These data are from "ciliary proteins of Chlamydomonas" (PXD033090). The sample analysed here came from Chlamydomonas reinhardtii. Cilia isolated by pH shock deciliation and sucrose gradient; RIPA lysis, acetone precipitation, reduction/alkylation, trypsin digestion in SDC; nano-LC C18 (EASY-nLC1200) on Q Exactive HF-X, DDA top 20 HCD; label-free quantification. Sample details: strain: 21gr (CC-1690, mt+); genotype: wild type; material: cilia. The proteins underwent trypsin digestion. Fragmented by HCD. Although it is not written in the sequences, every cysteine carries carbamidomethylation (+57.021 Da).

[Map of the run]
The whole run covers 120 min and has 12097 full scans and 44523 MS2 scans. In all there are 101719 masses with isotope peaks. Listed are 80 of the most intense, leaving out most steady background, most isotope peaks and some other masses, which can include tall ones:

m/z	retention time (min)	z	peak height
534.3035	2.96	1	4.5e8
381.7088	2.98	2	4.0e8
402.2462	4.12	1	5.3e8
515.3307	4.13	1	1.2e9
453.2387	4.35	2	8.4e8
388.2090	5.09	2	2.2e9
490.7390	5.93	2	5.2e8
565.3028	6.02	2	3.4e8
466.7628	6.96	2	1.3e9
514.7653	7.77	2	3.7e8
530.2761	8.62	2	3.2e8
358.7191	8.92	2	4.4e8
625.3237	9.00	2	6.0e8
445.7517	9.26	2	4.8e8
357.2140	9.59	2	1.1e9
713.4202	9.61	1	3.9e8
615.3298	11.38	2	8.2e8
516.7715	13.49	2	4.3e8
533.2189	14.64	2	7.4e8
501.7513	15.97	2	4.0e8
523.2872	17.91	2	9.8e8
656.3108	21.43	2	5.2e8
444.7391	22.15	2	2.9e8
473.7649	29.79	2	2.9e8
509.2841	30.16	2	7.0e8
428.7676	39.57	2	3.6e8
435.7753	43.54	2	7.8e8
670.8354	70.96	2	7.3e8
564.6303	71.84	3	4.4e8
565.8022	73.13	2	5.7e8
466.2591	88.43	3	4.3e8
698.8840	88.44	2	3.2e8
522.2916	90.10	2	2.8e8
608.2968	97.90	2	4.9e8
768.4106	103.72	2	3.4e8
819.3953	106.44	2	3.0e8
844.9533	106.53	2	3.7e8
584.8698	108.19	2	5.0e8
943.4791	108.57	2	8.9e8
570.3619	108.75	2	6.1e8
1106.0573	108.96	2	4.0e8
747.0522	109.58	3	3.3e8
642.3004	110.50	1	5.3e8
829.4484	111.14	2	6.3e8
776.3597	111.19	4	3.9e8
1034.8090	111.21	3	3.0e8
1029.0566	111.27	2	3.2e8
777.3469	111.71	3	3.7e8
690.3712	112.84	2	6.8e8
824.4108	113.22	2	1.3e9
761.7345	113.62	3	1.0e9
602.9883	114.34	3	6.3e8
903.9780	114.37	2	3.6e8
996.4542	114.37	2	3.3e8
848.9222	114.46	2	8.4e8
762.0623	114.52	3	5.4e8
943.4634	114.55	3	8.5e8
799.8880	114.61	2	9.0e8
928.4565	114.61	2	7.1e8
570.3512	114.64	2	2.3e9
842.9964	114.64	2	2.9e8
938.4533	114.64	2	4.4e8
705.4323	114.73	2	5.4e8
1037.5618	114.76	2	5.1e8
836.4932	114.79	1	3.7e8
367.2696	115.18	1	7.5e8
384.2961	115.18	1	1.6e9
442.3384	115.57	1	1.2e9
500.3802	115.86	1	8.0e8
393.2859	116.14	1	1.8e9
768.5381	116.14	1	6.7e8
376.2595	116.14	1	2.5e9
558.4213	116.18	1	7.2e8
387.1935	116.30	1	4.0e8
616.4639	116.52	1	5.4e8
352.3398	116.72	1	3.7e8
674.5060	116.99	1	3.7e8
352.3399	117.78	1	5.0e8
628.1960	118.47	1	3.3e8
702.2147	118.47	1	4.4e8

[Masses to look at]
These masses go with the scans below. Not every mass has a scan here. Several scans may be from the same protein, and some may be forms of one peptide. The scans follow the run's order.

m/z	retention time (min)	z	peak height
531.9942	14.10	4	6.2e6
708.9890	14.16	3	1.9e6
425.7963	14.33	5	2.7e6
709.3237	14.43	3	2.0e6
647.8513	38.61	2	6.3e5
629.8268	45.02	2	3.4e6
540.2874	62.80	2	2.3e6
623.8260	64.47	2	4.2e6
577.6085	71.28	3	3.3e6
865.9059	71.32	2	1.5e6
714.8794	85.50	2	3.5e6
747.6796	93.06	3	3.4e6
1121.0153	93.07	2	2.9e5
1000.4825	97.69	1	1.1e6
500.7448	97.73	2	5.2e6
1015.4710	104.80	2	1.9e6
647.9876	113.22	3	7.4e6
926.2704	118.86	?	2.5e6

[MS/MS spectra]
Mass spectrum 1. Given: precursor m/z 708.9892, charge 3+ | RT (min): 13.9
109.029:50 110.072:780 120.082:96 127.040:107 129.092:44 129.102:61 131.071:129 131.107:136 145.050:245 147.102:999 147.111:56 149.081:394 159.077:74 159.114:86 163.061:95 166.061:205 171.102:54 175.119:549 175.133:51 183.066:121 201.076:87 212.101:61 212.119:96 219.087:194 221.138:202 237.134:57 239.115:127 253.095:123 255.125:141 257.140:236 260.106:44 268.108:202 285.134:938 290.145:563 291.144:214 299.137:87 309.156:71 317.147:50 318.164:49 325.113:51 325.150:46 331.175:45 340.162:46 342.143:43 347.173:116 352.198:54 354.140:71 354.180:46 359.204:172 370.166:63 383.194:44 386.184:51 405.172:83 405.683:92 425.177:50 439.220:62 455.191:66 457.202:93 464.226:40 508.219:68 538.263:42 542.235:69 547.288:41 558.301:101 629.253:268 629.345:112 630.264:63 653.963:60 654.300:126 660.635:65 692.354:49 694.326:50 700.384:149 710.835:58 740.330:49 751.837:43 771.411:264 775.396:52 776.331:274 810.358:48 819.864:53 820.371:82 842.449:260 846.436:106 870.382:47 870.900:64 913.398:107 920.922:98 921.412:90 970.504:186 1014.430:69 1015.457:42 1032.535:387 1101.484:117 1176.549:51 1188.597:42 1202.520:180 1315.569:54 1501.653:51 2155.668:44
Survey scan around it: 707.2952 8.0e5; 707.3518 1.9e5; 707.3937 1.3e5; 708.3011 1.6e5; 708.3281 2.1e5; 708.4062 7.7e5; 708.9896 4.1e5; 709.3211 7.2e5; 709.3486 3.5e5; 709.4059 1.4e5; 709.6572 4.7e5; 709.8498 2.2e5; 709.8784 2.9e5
Identified fragments: 175.12 -> y1; 290.15 -> y2; 405.17 -> y3; 542.24 -> y4; 629.25 -> y5; 776.33 -> y6; 913.40 -> y7; 457.20 -> y7²⁺; 1014.43 -> y8; 1101.48 -> y9; 1202.52 -> y10; 1501.65 -> y13; 819.86 -> y14²⁺; 870.38 -> y15²⁺; 920.92 -> y16²⁺; 285.13 -> b2; 386.18 -> b3; 370.17 -> b6²⁺; 810.36 -> b7; 405.68 -> b7²⁺; 257.14 -> a2; 340.16 -> internal-HTT; 354.14 -> internal-THD; 425.18 -> internal-THDA; 455.19 -> internal-TTHD; 110.07 -> H immonium; 120.08 -> F immonium; 820.37 -> y14²⁺ 13C
Call: FHTTHDAITSTHFSHDDR, probability 99%
Source protein: Ion transport domain-containing protein (CHLRE_10g434600v5, A0A2K3DA34)

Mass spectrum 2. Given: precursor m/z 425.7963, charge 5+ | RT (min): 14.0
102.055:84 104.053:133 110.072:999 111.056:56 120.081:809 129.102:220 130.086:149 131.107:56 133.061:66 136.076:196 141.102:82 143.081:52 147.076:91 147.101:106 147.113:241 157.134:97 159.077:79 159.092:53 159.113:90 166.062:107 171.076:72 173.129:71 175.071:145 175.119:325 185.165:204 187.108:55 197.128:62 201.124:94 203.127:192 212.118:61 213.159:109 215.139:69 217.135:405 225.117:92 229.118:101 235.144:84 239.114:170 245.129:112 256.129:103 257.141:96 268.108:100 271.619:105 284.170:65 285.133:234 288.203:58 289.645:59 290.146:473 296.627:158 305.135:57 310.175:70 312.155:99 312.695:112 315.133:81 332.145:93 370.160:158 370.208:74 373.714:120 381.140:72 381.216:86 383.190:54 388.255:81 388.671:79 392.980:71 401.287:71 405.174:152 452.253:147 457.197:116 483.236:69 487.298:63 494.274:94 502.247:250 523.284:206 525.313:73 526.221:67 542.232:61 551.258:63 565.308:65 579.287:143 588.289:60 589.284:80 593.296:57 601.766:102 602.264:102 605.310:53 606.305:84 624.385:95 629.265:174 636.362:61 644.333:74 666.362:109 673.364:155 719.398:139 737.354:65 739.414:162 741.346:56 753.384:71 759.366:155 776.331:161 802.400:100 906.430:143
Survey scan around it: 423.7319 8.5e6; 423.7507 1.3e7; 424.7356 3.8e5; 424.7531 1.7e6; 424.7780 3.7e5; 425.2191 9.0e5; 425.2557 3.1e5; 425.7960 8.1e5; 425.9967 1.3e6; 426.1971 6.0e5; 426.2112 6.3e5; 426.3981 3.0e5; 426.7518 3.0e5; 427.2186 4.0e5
The same neutral mass as scan 1, at another charge and at about the same time. Recurring here: that scan's b6²⁺, y1, y2, y3, y4, y5, y6 and y7²⁺.
Identified fragments: 175.12 -> y1; 290.15 -> y2; 405.17 -> y3; 542.23 -> y4; 271.62 -> y4²⁺; 629.27 -> y5; 315.13 -> y5²⁺; 776.33 -> y6; 388.67 -> y6²⁺; 457.20 -> y7²⁺; 305.14 -> y7³⁺; 601.77 -> y10²⁺; 285.13 -> b2; 370.16 -> b6²⁺; 257.14 -> a2; 110.07 -> H immonium; 120.08 -> F immonium; 602.26 -> y10²⁺ 13C
Call: FHTTHDAITSTHFSHDDR, probability 99%
Source protein: Ion transport domain-containing protein (CHLRE_10g434600v5, A0A2K3DA34)

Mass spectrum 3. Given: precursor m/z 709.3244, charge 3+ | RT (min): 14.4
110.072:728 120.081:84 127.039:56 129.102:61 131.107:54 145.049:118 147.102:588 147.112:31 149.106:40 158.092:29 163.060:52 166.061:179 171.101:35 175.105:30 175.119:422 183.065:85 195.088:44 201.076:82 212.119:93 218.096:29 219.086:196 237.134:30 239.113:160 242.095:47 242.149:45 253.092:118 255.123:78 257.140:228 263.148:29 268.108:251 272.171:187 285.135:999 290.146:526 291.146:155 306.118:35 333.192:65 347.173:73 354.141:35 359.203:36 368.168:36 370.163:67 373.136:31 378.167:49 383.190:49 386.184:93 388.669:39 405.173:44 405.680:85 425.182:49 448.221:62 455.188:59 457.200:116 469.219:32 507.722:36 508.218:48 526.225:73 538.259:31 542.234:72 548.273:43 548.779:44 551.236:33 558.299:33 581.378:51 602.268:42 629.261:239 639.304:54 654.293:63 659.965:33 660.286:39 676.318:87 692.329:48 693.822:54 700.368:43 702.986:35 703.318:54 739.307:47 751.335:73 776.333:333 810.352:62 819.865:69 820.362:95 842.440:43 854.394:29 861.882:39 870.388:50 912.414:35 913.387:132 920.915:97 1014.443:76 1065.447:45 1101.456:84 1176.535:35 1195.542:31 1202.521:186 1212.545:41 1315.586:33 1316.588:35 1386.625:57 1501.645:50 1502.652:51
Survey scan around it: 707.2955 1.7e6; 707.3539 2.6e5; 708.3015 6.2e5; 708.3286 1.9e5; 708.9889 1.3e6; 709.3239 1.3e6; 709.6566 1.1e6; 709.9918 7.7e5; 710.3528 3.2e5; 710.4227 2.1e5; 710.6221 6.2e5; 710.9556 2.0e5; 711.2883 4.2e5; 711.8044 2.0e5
Identified fragments: 175.12 -> y1; 290.15 -> y2; 405.17 -> y3; 542.23 -> y4; 629.26 -> y5; 776.33 -> y6; 388.67 -> y6²⁺; 913.39 -> y7; 457.20 -> y7²⁺; 1014.44 -> y8; 507.72 -> y8²⁺; 1101.46 -> y9; 551.24 -> y9²⁺; 1202.52 -> y10; 1315.59 -> y11; 1386.63 -> y12; 693.82 -> y12²⁺; 1501.65 -> y13; 751.34 -> y13²⁺; 819.87 -> y14²⁺; 870.39 -> y15²⁺; 920.92 -> y16²⁺; 659.97 -> y17³⁺; 285.14 -> b2; 386.18 -> b3; 739.31 -> b6; 370.16 -> b6²⁺; 810.35 -> b7; 405.68 -> b7²⁺; 1212.55 -> b11; 158.09 -> y1-NH3; 861.88 -> y15-NH3²⁺; 912.41 -> y16-NH3²⁺; 368.17 -> b3-H2O; 469.22 -> b4-H2O; 257.14 -> a2; 702.99 -> prec-H2O³⁺; 703.32 -> prec-NH3³⁺; 239.11 -> internal-HT; 253.09 -> internal-HD; 354.14 -> internal-THD; 455.19 -> internal-TTHD; 110.07 -> H immonium; 120.08 -> F immonium; 820.36 -> y14²⁺ 13C; 1316.59 -> y11 13C; 1502.65 -> y13 13C
Call: FHTTHDAITSTHFSHDDR isolated at M+1, probability 99%
Source protein: Ion transport domain-containing protein (CHLRE_10g434600v5, A0A2K3DA34)

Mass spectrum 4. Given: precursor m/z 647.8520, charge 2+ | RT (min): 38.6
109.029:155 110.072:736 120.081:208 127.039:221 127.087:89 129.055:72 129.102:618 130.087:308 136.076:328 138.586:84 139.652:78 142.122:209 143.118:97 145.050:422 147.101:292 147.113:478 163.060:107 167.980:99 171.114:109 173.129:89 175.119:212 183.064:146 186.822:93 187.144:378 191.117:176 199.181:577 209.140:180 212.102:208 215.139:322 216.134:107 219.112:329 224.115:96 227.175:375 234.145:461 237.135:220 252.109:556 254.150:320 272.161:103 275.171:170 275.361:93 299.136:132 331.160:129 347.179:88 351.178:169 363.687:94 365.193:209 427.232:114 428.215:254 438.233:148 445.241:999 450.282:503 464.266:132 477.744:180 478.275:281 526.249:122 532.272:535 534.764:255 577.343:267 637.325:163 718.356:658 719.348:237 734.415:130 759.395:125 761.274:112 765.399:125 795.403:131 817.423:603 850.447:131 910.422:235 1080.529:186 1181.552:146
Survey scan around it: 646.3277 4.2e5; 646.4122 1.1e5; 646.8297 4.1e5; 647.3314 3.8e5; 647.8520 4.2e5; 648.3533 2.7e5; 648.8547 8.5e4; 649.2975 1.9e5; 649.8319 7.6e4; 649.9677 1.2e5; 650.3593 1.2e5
Identified fragments: 147.11 -> y1; 234.15 -> y2; 445.24 -> y4; 532.27 -> y5; 718.36 -> y6; 817.42 -> y7; 477.74 -> y8²⁺; 534.76 -> y9²⁺; 227.18 -> b2; 478.28 -> b4; 577.34 -> b5; 129.10 -> y1-H2O; 130.09 -> y1-NH3; 216.13 -> y2-H2O; 331.16 -> y3-NH3; 427.23 -> y4-H2O; 428.22 -> y4-NH3; 526.25 -> y9-NH3²⁺; 199.18 -> a2; 450.28 -> a4; 209.14 -> internal-HV-CO; 212.10 -> internal-PN; 224.12 -> internal-NH-CO; 237.14 -> internal-HV; 252.11 -> internal-NH; 299.14 -> internal-SPN; 351.18 -> internal-NHV; 365.19 -> internal-LNH; 110.07 -> H immonium
Call: ILNHVWSPNSK, probability 99%
Source protein: Ion transport domain-containing protein (CHLRE_10g434600v5, A0A2K3DA34)

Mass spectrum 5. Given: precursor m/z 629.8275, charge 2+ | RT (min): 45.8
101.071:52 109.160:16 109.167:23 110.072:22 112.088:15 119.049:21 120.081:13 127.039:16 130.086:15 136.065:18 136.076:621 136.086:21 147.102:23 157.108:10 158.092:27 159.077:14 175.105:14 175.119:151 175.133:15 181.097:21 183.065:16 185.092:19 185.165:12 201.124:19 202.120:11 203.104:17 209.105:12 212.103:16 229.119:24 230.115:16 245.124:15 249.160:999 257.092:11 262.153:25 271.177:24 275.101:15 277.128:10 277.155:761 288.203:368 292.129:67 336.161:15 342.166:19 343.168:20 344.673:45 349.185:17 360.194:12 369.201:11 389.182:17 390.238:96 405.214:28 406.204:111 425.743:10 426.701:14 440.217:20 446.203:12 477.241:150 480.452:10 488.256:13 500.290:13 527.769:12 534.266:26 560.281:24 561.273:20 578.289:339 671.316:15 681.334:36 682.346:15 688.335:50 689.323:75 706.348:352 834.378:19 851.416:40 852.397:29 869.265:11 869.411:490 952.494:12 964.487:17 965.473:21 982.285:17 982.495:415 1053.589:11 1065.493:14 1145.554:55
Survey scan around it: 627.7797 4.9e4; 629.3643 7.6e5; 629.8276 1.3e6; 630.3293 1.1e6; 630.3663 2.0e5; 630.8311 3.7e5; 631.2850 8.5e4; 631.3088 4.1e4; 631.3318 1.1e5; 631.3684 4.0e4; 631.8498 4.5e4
Identified fragments: 175.12 -> y1; 262.15 -> y2; 349.19 -> y3; 406.20 -> y4; 477.24 -> y5; 578.29 -> y6; 706.35 -> y7; 869.41 -> y8; 982.50 -> y9; 1145.55 -> y10; 277.16 -> b2; 390.24 -> b3; 157.11 -> y1-H2O; 158.09 -> y1-NH3; 245.12 -> y2-NH3; 389.18 -> y4-NH3; 560.28 -> y6-H2O; 688.34 -> y7-H2O; 689.32 -> y7-NH3; 344.67 -> y7-H2O²⁺; 964.49 -> y9-H2O; 965.47 -> y9-NH3; 249.16 -> a2; 202.12 -> internal-QT-CO; 212.10 -> internal-QT-H2O; 230.12 -> internal-QT; 292.13 -> internal-YQ; 405.21 -> internal-LYQ; 440.22 -> internal-YLY; 101.07 -> Q immonium; 112.09 -> R-NH3 immonium; 136.08 -> Y immonium
Call: LYLYQTAGSSR, probability 99%
Source protein: Ion transport domain-containing protein (CHLRE_10g434600v5, A0A2K3DA34)

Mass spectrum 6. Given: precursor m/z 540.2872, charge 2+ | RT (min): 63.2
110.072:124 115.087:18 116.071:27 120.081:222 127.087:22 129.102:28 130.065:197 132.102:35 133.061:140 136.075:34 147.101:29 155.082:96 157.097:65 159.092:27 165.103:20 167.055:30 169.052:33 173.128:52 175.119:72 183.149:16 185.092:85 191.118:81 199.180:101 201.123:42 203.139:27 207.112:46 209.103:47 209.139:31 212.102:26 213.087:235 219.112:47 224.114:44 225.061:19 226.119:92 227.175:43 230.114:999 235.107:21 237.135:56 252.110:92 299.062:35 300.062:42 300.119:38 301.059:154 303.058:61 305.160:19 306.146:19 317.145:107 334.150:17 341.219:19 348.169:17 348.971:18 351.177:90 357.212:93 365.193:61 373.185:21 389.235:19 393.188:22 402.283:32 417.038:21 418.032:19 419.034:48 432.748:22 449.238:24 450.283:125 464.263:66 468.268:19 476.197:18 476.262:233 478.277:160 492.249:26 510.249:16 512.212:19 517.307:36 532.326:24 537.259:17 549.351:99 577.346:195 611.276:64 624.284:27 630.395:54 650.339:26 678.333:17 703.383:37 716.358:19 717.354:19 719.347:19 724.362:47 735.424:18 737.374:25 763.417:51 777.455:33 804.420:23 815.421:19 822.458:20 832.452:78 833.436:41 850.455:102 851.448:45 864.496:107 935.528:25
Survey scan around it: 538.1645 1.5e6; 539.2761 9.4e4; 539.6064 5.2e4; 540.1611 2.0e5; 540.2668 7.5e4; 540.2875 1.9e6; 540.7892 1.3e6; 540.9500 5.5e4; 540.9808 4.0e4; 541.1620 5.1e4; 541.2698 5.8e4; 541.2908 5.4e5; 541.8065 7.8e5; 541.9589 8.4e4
Against scan 4, the neutral mass is about 215.13 Da lighter. The peaks in common include scan 4's b2, b4 and b5. Shifted by that mass: that scan's y4 to 230.11 (y2 here), y5 to 317.15 (y3 here).
Identified fragments: 133.06 -> y1; 230.11 -> y2; 317.15 -> y3; 227.18 -> b2; 341.22 -> b3; 478.28 -> b4; 577.35 -> b5; 850.46 -> b7; 212.10 -> y2-H2O; 213.09 -> y2-NH3; 300.12 -> y3-NH3; 832.45 -> b7-H2O; 833.44 -> b7-NH3; 199.18 -> a2; 450.28 -> a4; 549.35 -> a5; 822.46 -> a7; 351.18 -> internal-NHV; 365.19 -> internal-LNH; 373.19 -> internal-VWS; 464.26 -> internal-LNHV; 510.25 -> internal-HVWS; 537.26 -> internal-NHVW; 110.07 -> H immonium; 159.09 -> W immonium
Call: ILNHVWSPN, probability 99%
Source protein: Ion transport domain-containing protein (CHLRE_10g434600v5, A0A2K3DA34)

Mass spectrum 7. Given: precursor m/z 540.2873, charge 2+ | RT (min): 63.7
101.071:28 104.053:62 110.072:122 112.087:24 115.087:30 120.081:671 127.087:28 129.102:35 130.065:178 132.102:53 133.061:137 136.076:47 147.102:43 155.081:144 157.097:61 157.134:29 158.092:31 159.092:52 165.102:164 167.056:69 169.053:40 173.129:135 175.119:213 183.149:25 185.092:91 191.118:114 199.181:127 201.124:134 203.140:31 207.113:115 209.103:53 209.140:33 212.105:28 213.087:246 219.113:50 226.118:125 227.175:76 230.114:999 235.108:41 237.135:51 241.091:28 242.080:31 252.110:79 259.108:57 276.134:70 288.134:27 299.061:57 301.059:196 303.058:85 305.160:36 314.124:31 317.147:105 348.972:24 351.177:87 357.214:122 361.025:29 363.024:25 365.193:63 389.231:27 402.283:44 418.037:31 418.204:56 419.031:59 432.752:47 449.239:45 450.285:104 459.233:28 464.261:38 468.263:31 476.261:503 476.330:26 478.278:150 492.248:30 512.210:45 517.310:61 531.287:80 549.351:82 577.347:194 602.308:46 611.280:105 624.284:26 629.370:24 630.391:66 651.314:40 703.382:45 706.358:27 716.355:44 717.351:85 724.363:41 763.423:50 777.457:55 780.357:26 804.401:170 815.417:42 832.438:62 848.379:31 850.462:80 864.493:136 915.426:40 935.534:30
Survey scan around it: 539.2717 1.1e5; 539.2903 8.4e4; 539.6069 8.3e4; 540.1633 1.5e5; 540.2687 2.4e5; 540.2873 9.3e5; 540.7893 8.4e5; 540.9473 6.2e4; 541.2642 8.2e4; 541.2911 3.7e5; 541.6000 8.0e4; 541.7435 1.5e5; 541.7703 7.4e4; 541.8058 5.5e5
The same precursor as scan 6. Shared peaks include that scan's b2, b4, b5, b7, y1, y2 and y3.
Identified fragments: 133.06 -> y1; 230.11 -> y2; 317.15 -> y3; 227.18 -> b2; 478.28 -> b4; 577.35 -> b5; 763.42 -> b6; 850.46 -> b7; 212.11 -> y2-H2O; 213.09 -> y2-NH3; 832.44 -> b7-H2O; 199.18 -> a2; 450.29 -> a4; 549.35 -> a5; 531.29 -> prec-H2O²⁺; 351.18 -> internal-NHV; 365.19 -> internal-LNH; 464.26 -> internal-LNHV; 110.07 -> H immonium; 159.09 -> W immonium
Call: ILNHVWSPN, probability 99%
Source protein: Ion transport domain-containing protein (CHLRE_10g434600v5, A0A2K3DA34)

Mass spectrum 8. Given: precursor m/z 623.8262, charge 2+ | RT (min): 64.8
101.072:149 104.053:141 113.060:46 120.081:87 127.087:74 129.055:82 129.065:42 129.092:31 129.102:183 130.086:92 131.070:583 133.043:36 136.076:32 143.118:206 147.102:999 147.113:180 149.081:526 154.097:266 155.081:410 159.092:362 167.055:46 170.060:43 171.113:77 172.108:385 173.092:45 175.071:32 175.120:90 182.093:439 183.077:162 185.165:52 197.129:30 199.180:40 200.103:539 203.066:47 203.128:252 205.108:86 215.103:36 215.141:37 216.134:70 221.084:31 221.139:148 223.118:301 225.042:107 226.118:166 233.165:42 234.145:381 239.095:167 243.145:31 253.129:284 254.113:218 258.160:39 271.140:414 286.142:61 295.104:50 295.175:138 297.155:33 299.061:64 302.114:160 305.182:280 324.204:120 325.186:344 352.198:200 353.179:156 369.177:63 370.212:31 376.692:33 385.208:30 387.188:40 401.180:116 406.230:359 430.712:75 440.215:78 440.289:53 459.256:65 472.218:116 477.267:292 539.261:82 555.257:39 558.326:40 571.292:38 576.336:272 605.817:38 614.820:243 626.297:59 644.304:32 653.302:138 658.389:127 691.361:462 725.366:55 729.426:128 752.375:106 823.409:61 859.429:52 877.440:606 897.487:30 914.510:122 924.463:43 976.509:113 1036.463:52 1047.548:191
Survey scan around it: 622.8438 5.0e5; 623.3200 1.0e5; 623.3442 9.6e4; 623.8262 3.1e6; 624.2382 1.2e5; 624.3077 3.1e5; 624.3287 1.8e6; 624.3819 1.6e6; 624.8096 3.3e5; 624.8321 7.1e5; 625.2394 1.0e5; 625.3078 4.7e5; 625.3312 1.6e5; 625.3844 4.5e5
Identified fragments: 147.11 -> y1; 234.15 -> y2; 305.18 -> y3; 406.23 -> y4; 477.27 -> y5; 576.34 -> y6; 691.36 -> y7; 877.44 -> y8; 976.51 -> y9; 1047.55 -> y10; 200.10 -> b2; 271.14 -> b3; 370.21 -> b4; 129.10 -> y1-H2O; 130.09 -> y1-NH3; 216.13 -> y2-H2O; 459.26 -> y5-H2O; 558.33 -> y6-H2O; 859.43 -> y8-H2O; 430.71 -> y8-NH3²⁺; 182.09 -> b2-H2O; 183.08 -> b2-NH3; 253.13 -> b3-H2O; 254.11 -> b3-NH3; 352.20 -> b4-H2O; 353.18 -> b4-NH3; 539.26 -> b5-NH3; 653.30 -> b6-H2O; 752.38 -> b7-H2O; 823.41 -> b8-H2O; 924.46 -> b9-H2O; 101.07 -> a1; 172.11 -> a2; 243.15 -> a3; 614.82 -> prec-H2O²⁺; 143.12 -> internal-AV-CO; 155.08 -> internal-AT-H2O; 171.11 -> internal-AV; 173.09 -> internal-AT; 215.10 -> internal-DV; 286.14 -> internal-DVA; 302.11 -> internal-WD; 387.19 -> internal-DVAT; 401.18 -> internal-VWD; 472.22 -> internal-AVWD; 159.09 -> W immonium
Call: QAAVWDVATASK, probability 99%
Source protein: Ion transport domain-containing protein (CHLRE_10g434600v5, A0A2K3DA34)

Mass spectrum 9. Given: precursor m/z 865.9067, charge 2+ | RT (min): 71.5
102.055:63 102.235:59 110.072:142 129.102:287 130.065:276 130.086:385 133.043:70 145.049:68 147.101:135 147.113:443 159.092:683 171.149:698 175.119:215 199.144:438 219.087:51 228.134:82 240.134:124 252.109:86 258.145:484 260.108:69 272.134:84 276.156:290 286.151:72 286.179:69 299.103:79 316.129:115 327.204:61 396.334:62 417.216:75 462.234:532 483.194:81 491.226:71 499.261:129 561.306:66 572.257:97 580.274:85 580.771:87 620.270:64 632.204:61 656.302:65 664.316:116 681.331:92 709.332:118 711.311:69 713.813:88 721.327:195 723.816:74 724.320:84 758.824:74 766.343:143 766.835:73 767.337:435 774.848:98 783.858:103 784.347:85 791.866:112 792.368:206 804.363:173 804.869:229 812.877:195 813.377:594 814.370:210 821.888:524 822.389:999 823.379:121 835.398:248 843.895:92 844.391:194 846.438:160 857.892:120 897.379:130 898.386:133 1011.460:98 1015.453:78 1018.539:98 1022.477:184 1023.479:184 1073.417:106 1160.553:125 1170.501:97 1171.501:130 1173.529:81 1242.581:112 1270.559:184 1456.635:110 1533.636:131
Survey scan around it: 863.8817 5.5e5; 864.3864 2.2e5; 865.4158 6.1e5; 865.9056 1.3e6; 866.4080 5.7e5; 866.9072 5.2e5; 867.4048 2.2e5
Identified fragments: 147.11 -> y1; 276.16 -> y2; 462.23 -> y3; 561.31 -> y4; 721.33 -> y5; 1022.48 -> y8; 580.27 -> y9²⁺; 766.84 -> y13²⁺; 199.14 -> b2; 286.18 -> b3; 572.26 -> b6; 709.33 -> b7; 766.34 -> b8; 897.38 -> b9; 1170.50 -> b11; 129.10 -> y1-H2O; 130.09 -> y1-NH3; 258.15 -> y2-H2O; 783.86 -> b14-H2O²⁺; 784.35 -> b14-NH3²⁺; 171.15 -> a2; 681.33 -> a7; 102.06 -> E immonium; 110.07 -> H immonium; 133.04 -> C(cam) immonium; 159.09 -> W immonium; 580.77 -> y9²⁺ 13C; 898.39 -> b9 13C; 1023.48 -> y8 13C; 1171.50 -> b11 13C
Call: VVSGDNHGMICVWEK, probability 99%
Source protein: Ion transport domain-containing protein (CHLRE_10g434600v5, A0A2K3DA34)

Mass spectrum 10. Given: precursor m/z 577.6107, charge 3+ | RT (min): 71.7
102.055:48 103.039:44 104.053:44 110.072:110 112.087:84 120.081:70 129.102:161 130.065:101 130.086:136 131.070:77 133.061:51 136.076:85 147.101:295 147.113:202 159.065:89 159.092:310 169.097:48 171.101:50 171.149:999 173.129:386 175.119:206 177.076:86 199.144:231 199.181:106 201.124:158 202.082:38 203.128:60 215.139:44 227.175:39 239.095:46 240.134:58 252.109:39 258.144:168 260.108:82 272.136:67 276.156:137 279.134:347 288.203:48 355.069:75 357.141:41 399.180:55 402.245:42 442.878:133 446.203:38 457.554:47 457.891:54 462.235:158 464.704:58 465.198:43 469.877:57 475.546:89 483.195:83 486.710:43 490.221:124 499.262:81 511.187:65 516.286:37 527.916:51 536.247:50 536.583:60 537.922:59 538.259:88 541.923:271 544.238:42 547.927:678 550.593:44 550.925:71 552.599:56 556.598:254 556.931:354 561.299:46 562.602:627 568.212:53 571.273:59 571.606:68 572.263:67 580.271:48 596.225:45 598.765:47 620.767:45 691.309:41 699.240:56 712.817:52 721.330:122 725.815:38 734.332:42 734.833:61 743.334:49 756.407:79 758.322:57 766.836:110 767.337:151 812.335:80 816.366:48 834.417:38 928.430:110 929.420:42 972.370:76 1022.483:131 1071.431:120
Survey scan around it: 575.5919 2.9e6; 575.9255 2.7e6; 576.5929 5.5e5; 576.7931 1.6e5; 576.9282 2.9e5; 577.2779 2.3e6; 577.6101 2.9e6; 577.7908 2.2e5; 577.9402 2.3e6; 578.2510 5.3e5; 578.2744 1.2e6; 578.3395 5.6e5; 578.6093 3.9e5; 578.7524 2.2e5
The same neutral mass as scan 9, at another charge and at about the same time. Shared peaks include scan 9's y1, y2, y3, y4, y5, y8, y9²⁺ and y13²⁺.
Identified fragments: 147.11 -> y1; 276.16 -> y2; 462.24 -> y3; 561.30 -> y4; 721.33 -> y5; 834.42 -> y6; 1022.48 -> y8; 580.27 -> y9²⁺; 766.84 -> y13²⁺; 816.37 -> y14²⁺; 199.14 -> b2; 572.26 -> b6; 129.10 -> y1-H2O; 130.09 -> y1-NH3; 258.14 -> y2-H2O; 571.27 -> y9-H2O²⁺; 758.32 -> y13-NH3²⁺; 691.31 -> b7-H2O; 171.15 -> a2; 571.61 -> prec-H2O³⁺; 102.06 -> E immonium; 104.05 -> M immonium; 110.07 -> H immonium; 159.09 -> W immonium; 767.34 -> y13²⁺ 13C
Call: VVSGDNHGMICVWEK, probability 90%
Source protein: Ion transport domain-containing protein (CHLRE_10g434600v5, A0A2K3DA34)

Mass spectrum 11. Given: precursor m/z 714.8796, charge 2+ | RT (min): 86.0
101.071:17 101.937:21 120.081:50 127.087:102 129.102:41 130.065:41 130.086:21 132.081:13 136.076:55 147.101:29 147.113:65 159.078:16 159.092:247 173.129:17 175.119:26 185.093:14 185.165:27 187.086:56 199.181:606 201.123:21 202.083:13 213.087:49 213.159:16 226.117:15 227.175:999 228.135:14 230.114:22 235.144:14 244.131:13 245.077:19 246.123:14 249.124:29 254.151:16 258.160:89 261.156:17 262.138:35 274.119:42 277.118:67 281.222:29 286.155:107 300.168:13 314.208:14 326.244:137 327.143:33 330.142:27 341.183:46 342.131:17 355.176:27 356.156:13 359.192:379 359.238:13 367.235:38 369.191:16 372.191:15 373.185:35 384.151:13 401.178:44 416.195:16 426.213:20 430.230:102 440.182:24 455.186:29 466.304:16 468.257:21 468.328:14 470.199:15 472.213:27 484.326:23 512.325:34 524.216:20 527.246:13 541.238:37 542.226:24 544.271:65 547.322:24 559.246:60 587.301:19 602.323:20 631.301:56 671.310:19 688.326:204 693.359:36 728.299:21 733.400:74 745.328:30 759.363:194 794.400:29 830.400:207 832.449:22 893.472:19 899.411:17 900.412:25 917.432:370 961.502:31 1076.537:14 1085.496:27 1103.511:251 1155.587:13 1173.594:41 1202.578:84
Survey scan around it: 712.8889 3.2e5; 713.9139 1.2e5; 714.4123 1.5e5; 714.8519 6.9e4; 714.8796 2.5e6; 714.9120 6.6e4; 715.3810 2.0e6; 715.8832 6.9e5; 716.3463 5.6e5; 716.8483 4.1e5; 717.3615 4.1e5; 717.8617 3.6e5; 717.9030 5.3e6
Identified fragments: 147.11 -> y1; 262.14 -> y2; 359.19 -> y3; 430.23 -> y4; 544.27 -> y5; 631.30 -> y6; 688.33 -> y7; 759.36 -> y8; 830.40 -> y9; 917.43 -> y10; 1103.51 -> y11; 1202.58 -> y12; 227.18 -> b2; 326.24 -> b3; 512.33 -> b4; 129.10 -> y1-H2O; 130.09 -> y1-NH3; 244.13 -> y2-H2O; 341.18 -> y3-H2O; 527.25 -> y5-NH3; 900.41 -> y10-NH3; 1085.50 -> y11-H2O; 199.18 -> a2; 484.33 -> a4; 159.08 -> internal-SA; 185.09 -> internal-PD-CO; 185.17 -> internal-LV-CO; 202.08 -> internal-SN; 213.09 -> internal-PD; 213.16 -> internal-LV; 230.11 -> internal-SAA; 246.12 -> internal-WS-CO; 258.16 -> internal-VW-CO; 274.12 -> internal-WS; 286.16 -> internal-VW; 330.14 -> internal-AGSN; 355.18 -> internal-VWS-H2O; 373.19 -> internal-VWS; 416.20 -> internal-WSAA; 159.09 -> W immonium
Call: LLVWSAAGSNAPDK, probability 99%
Source protein: Ion transport domain-containing protein (CHLRE_10g434600v5, A0A2K3DA34)

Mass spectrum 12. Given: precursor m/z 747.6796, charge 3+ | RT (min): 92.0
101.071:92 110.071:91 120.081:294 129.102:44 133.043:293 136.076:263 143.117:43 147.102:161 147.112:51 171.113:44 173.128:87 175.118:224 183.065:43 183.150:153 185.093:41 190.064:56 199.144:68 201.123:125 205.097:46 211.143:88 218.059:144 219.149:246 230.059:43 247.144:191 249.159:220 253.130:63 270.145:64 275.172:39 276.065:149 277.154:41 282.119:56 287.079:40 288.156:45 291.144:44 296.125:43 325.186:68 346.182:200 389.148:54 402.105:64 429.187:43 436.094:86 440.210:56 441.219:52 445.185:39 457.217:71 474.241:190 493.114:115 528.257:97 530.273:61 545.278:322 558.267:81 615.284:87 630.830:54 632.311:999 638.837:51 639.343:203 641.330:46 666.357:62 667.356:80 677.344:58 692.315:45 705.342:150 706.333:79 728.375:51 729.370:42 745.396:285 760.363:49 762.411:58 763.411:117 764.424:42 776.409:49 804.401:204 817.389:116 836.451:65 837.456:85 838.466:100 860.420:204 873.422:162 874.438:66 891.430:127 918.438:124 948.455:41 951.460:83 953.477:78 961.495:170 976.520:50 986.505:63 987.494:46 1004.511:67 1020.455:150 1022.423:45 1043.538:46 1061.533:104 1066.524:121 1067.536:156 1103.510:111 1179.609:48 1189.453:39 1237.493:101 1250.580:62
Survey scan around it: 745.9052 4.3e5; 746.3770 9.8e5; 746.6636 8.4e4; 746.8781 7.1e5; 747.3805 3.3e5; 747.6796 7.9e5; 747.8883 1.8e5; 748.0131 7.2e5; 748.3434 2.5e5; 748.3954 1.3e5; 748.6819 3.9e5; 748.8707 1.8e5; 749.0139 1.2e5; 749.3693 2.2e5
Identified fragments: 175.12 -> y1; 346.18 -> y3; 474.24 -> y4; 545.28 -> y5; 632.31 -> y6; 745.40 -> y7; 860.42 -> y8; 1020.46 -> y9; 1237.49 -> y11; 277.15 -> b2; 558.27 -> b5; 705.34 -> b6; 804.40 -> b7; 891.43 -> b8; 1004.51 -> b9; 1061.53 -> b10; 457.22 -> y4-NH3; 528.26 -> y5-NH3; 615.28 -> y6-NH3; 728.38 -> y7-NH3; 873.42 -> b8-H2O; 986.51 -> b9-H2O; 1043.54 -> b10-H2O; 249.16 -> a2; 530.27 -> a5; 677.34 -> a6; 776.41 -> a7; 976.52 -> a9; 143.12 -> internal-IG-CO; 171.11 -> internal-IG; 173.13 -> internal-SI-CO; 190.06 -> internal-GC-CO; 201.12 -> internal-SI; 218.06 -> internal-GC; 219.15 -> internal-FV-CO; 247.14 -> internal-FV; 276.07 -> internal-CD; 282.12 -> internal-SGH; 389.15 -> internal-CDI; 429.19 -> internal-SGHF; 436.09 -> internal-CCD; 445.19 -> internal-YSGH; 493.11 -> internal-GCCD; 101.07 -> Q immonium; 110.07 -> H immonium; 120.08 -> F immonium; 133.04 -> C(cam) immonium; 136.08 -> Y immonium
Call: IYSGHFVSIGCCDISAQGNR, probability 99%
Source protein: Ion transport domain-containing protein (CHLRE_10g434600v5, A0A2K3DA34)

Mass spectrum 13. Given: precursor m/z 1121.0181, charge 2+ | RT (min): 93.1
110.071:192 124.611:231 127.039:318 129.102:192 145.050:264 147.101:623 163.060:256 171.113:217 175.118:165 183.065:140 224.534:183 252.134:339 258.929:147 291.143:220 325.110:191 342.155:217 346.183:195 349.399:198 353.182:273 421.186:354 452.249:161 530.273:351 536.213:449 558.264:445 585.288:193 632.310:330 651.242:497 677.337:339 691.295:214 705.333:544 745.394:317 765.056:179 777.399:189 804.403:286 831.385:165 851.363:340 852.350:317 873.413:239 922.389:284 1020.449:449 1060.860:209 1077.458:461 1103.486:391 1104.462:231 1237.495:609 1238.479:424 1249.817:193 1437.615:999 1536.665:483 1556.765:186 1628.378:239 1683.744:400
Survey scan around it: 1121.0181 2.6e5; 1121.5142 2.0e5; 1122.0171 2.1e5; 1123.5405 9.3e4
Same neutral mass as scan 12, at another charge. Shared peaks include scan 12's b6, b7, y1, y3, y6, y7, y9 and y11.
Identified fragments: 175.12 -> y1; 346.18 -> y3; 632.31 -> y6; 745.39 -> y7; 1020.45 -> y9; 1237.50 -> y11; 1437.62 -> y13; 1536.67 -> y14; 1683.74 -> y15; 558.26 -> b5; 705.33 -> b6; 804.40 -> b7; 691.30 -> b12²⁺; 873.41 -> b8-H2O; 530.27 -> a5; 677.34 -> a6; 342.16 -> internal-GHF; 110.07 -> H immonium
Call: IYSGHFVSIGCCDISAQGNR, probability 99%
Source protein: Ion transport domain-containing protein (CHLRE_10g434600v5, A0A2K3DA34)

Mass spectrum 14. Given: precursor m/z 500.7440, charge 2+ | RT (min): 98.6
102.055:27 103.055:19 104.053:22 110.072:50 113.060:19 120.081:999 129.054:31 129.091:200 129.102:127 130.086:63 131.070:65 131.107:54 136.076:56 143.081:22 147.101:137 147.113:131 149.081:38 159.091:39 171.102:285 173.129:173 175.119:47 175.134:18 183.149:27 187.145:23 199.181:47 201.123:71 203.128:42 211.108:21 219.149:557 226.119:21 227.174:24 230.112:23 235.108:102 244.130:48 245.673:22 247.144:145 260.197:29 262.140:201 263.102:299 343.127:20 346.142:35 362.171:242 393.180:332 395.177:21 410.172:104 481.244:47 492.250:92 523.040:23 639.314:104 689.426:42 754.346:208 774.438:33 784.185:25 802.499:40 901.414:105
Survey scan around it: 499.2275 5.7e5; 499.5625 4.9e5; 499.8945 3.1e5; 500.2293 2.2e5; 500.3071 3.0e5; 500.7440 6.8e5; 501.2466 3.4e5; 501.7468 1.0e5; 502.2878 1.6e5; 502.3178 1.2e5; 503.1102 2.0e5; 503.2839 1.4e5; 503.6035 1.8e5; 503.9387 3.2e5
Identified fragments: 147.11 -> y1; 262.14 -> y2; 393.18 -> y3; 492.25 -> y4; 639.31 -> y5; 754.35 -> y6; 901.41 -> y7; 247.14 -> b2; 362.17 -> b3; 129.10 -> y1-H2O; 130.09 -> y1-NH3; 244.13 -> y2-H2O; 219.15 -> a2; 235.11 -> internal-FD-CO; 263.10 -> internal-FD; 346.14 -> internal-VMD; 410.17 -> internal-FDF; 104.05 -> M immonium; 120.08 -> F immonium
Call: VFDFVMDK, probability 99%
Source protein: Ion transport domain-containing protein (CHLRE_10g434600v5, A0A2K3DA34)

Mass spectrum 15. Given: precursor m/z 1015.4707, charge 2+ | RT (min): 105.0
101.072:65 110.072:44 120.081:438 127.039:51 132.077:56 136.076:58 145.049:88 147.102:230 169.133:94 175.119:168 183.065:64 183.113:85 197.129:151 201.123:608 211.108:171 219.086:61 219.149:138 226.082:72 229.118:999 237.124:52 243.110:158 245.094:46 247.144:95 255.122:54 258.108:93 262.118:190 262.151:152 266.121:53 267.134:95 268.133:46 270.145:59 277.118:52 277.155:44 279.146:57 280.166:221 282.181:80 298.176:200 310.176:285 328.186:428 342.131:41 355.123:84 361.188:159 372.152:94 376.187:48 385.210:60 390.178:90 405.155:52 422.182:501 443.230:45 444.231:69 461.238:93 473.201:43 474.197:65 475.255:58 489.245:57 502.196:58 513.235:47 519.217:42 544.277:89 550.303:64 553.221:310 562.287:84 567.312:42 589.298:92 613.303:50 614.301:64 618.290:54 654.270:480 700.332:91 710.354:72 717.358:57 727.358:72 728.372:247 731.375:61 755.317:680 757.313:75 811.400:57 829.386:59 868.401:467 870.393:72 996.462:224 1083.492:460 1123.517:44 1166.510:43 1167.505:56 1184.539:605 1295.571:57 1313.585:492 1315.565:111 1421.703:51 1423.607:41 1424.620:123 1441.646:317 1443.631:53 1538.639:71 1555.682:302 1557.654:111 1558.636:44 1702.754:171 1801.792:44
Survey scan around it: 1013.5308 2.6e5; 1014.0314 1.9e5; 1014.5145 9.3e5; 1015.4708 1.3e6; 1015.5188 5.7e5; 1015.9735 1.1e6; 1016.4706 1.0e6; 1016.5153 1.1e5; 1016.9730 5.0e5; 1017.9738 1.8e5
Identified fragments: 175.12 -> y1; 262.15 -> y2; 422.18 -> y3; 553.22 -> y4; 654.27 -> y5; 755.32 -> y6; 868.40 -> y7; 996.46 -> y8; 1083.49 -> y9; 1184.54 -> y10; 1313.59 -> y11; 1441.65 -> y12; 1555.68 -> y13; 1702.75 -> y14; 229.12 -> b2; 328.19 -> b3; 475.26 -> b4; 589.30 -> b5; 717.36 -> b6; 405.16 -> y3-NH3; 1167.51 -> y10-NH3; 1295.57 -> y11-H2O; 1424.62 -> y12-NH3; 211.11 -> b2-H2O; 310.18 -> b3-H2O; 700.33 -> b6-NH3; 201.12 -> a2; 219.15 -> internal-VF-CO; 243.11 -> internal-NQ; 247.14 -> internal-VF; 258.11 -> internal-QE; 262.12 -> internal-FN; 361.19 -> internal-VFN; 372.15 -> internal-NQE; 390.18 -> internal-FNQ; 473.20 -> internal-NQET; 489.25 -> internal-VFNQ; 519.22 -> internal-FNQE; 101.07 -> Q immonium; 120.08 -> F immonium
Call: EVVFNQETSQLTTMCSR, probability 99%
Source protein: Ion transport domain-containing protein (CHLRE_10g434600v5, A0A2K3DA34)

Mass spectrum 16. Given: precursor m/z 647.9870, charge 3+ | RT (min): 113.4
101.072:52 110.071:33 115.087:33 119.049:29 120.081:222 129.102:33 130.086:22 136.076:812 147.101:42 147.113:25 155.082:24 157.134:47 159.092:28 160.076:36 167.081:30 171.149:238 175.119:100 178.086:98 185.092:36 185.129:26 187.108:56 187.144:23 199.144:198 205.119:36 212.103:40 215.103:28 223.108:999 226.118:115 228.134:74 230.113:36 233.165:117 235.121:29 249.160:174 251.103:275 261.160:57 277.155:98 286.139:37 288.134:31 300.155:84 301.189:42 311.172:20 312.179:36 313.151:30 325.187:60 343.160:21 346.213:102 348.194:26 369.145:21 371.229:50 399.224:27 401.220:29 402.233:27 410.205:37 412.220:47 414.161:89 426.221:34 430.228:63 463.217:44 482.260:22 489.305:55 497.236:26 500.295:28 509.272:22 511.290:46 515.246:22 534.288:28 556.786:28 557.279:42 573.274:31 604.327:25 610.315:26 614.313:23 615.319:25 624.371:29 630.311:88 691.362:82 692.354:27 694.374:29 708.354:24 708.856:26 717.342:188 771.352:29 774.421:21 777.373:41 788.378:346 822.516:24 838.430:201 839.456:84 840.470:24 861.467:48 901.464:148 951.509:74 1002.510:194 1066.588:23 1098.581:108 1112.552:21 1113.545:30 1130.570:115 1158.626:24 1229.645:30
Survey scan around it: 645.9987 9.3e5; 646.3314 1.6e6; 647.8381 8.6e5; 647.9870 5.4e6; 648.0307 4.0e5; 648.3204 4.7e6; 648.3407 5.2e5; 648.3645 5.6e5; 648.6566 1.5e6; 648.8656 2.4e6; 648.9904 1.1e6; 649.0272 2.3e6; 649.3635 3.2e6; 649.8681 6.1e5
Identified fragments: 175.12 -> y1; 312.18 -> y2; 426.22 -> y3; 630.31 -> y5; 717.34 -> y6; 788.38 -> y7; 901.46 -> y8; 1002.51 -> y9; 1130.57 -> y10; 1229.65 -> y11; 615.32 -> y11²⁺; 708.35 -> y13²⁺; 251.10 -> b2; 414.16 -> b3; 771.35 -> y7-NH3; 1112.55 -> y10-H2O; 1113.55 -> y10-NH3; 556.79 -> y10-H2O²⁺; 557.28 -> y10-NH3²⁺; 223.11 -> a2; 157.13 -> internal-LA-CO; 185.13 -> internal-LA; 187.11 -> internal-DV-CO; 212.10 -> internal-QT-H2O; 215.10 -> internal-DV; 228.13 -> internal-VQ; 230.11 -> internal-QT; 249.16 -> internal-YL-CO; 277.16 -> internal-YL; 286.14 -> internal-ADV; 300.16 -> internal-LAD; 343.16 -> internal-DVQ; 348.19 -> internal-YLA; 399.22 -> internal-LADV; 463.22 -> internal-YLAD; 101.07 -> Q immonium; 110.07 -> H immonium; 120.08 -> F immonium; 136.08 -> Y immonium; 708.86 -> y13²⁺ 13C
Call: SYYLADVQTIASGFNHR, probability 99%
Source protein: Ion transport domain-containing protein (CHLRE_10g434600v5, A0A2K3DA34)
Likely also present: VVFLFSDTQIK [z=2] - 147.11 -> y1; 199.14 -> b2; 346.21 -> b3; 489.31 -> y4; 604.33 -> y5; 691.36 -> y6; 838.43 -> y7; 951.51 -> y8; 1098.58 -> y9

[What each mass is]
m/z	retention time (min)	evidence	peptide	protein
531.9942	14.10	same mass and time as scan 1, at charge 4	FHTTHDAITSTHFSHDDR	Ion transport domain-containing protein (A0A2K3DA34)
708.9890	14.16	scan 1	FHTTHDAITSTHFSHDDR	Ion transport domain-containing protein (A0A2K3DA34)
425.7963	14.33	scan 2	FHTTHDAITSTHFSHDDR	Ion transport domain-containing protein (A0A2K3DA34)
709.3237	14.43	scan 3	FHTTHDAITSTHFSHDDR isolated at M+1	Ion transport domain-containing protein (A0A2K3DA34)
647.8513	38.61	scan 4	ILNHVWSPNSK	Ion transport domain-containing protein (A0A2K3DA34)
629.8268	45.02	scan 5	LYLYQTAGSSR	Ion transport domain-containing protein (A0A2K3DA34)
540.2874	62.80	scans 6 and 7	ILNHVWSPN	Ion transport domain-containing protein (A0A2K3DA34)
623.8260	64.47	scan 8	QAAVWDVATASK	Ion transport domain-containing protein (A0A2K3DA34)
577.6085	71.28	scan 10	VVSGDNHGMICVWEK	Ion transport domain-containing protein (A0A2K3DA34)
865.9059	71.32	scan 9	VVSGDNHGMICVWEK	Ion transport domain-containing protein (A0A2K3DA34)
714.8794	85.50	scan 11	LLVWSAAGSNAPDK	Ion transport domain-containing protein (A0A2K3DA34)
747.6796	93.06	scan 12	IYSGHFVSIGCCDISAQGNR	Ion transport domain-containing protein (A0A2K3DA34)
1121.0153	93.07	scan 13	IYSGHFVSIGCCDISAQGNR	Ion transport domain-containing protein (A0A2K3DA34)
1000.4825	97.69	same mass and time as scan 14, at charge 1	VFDFVMDK	Ion transport domain-containing protein (A0A2K3DA34)
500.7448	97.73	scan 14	VFDFVMDK	Ion transport domain-containing protein (A0A2K3DA34)
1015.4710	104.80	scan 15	EVVFNQETSQLTTMCSR	Ion transport domain-containing protein (A0A2K3DA34)
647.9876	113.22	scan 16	SYYLADVQTIASGFNHR	Ion transport domain-containing protein (A0A2K3DA34)
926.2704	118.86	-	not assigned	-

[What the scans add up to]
- Scans 1, 2, 3, 4, 5, 6, 7, 8, 9, 10, 11, 12, 13, 14, 15 and 16: 11 peptides of Ion transport domain-containing protein (CHLRE_10g434600v5, A0A2K3DA34). These scans cover residues 507-517, 530-540, 616-644, 647-654, 698-714, 716-747 and 814-848 of its 1857 residues.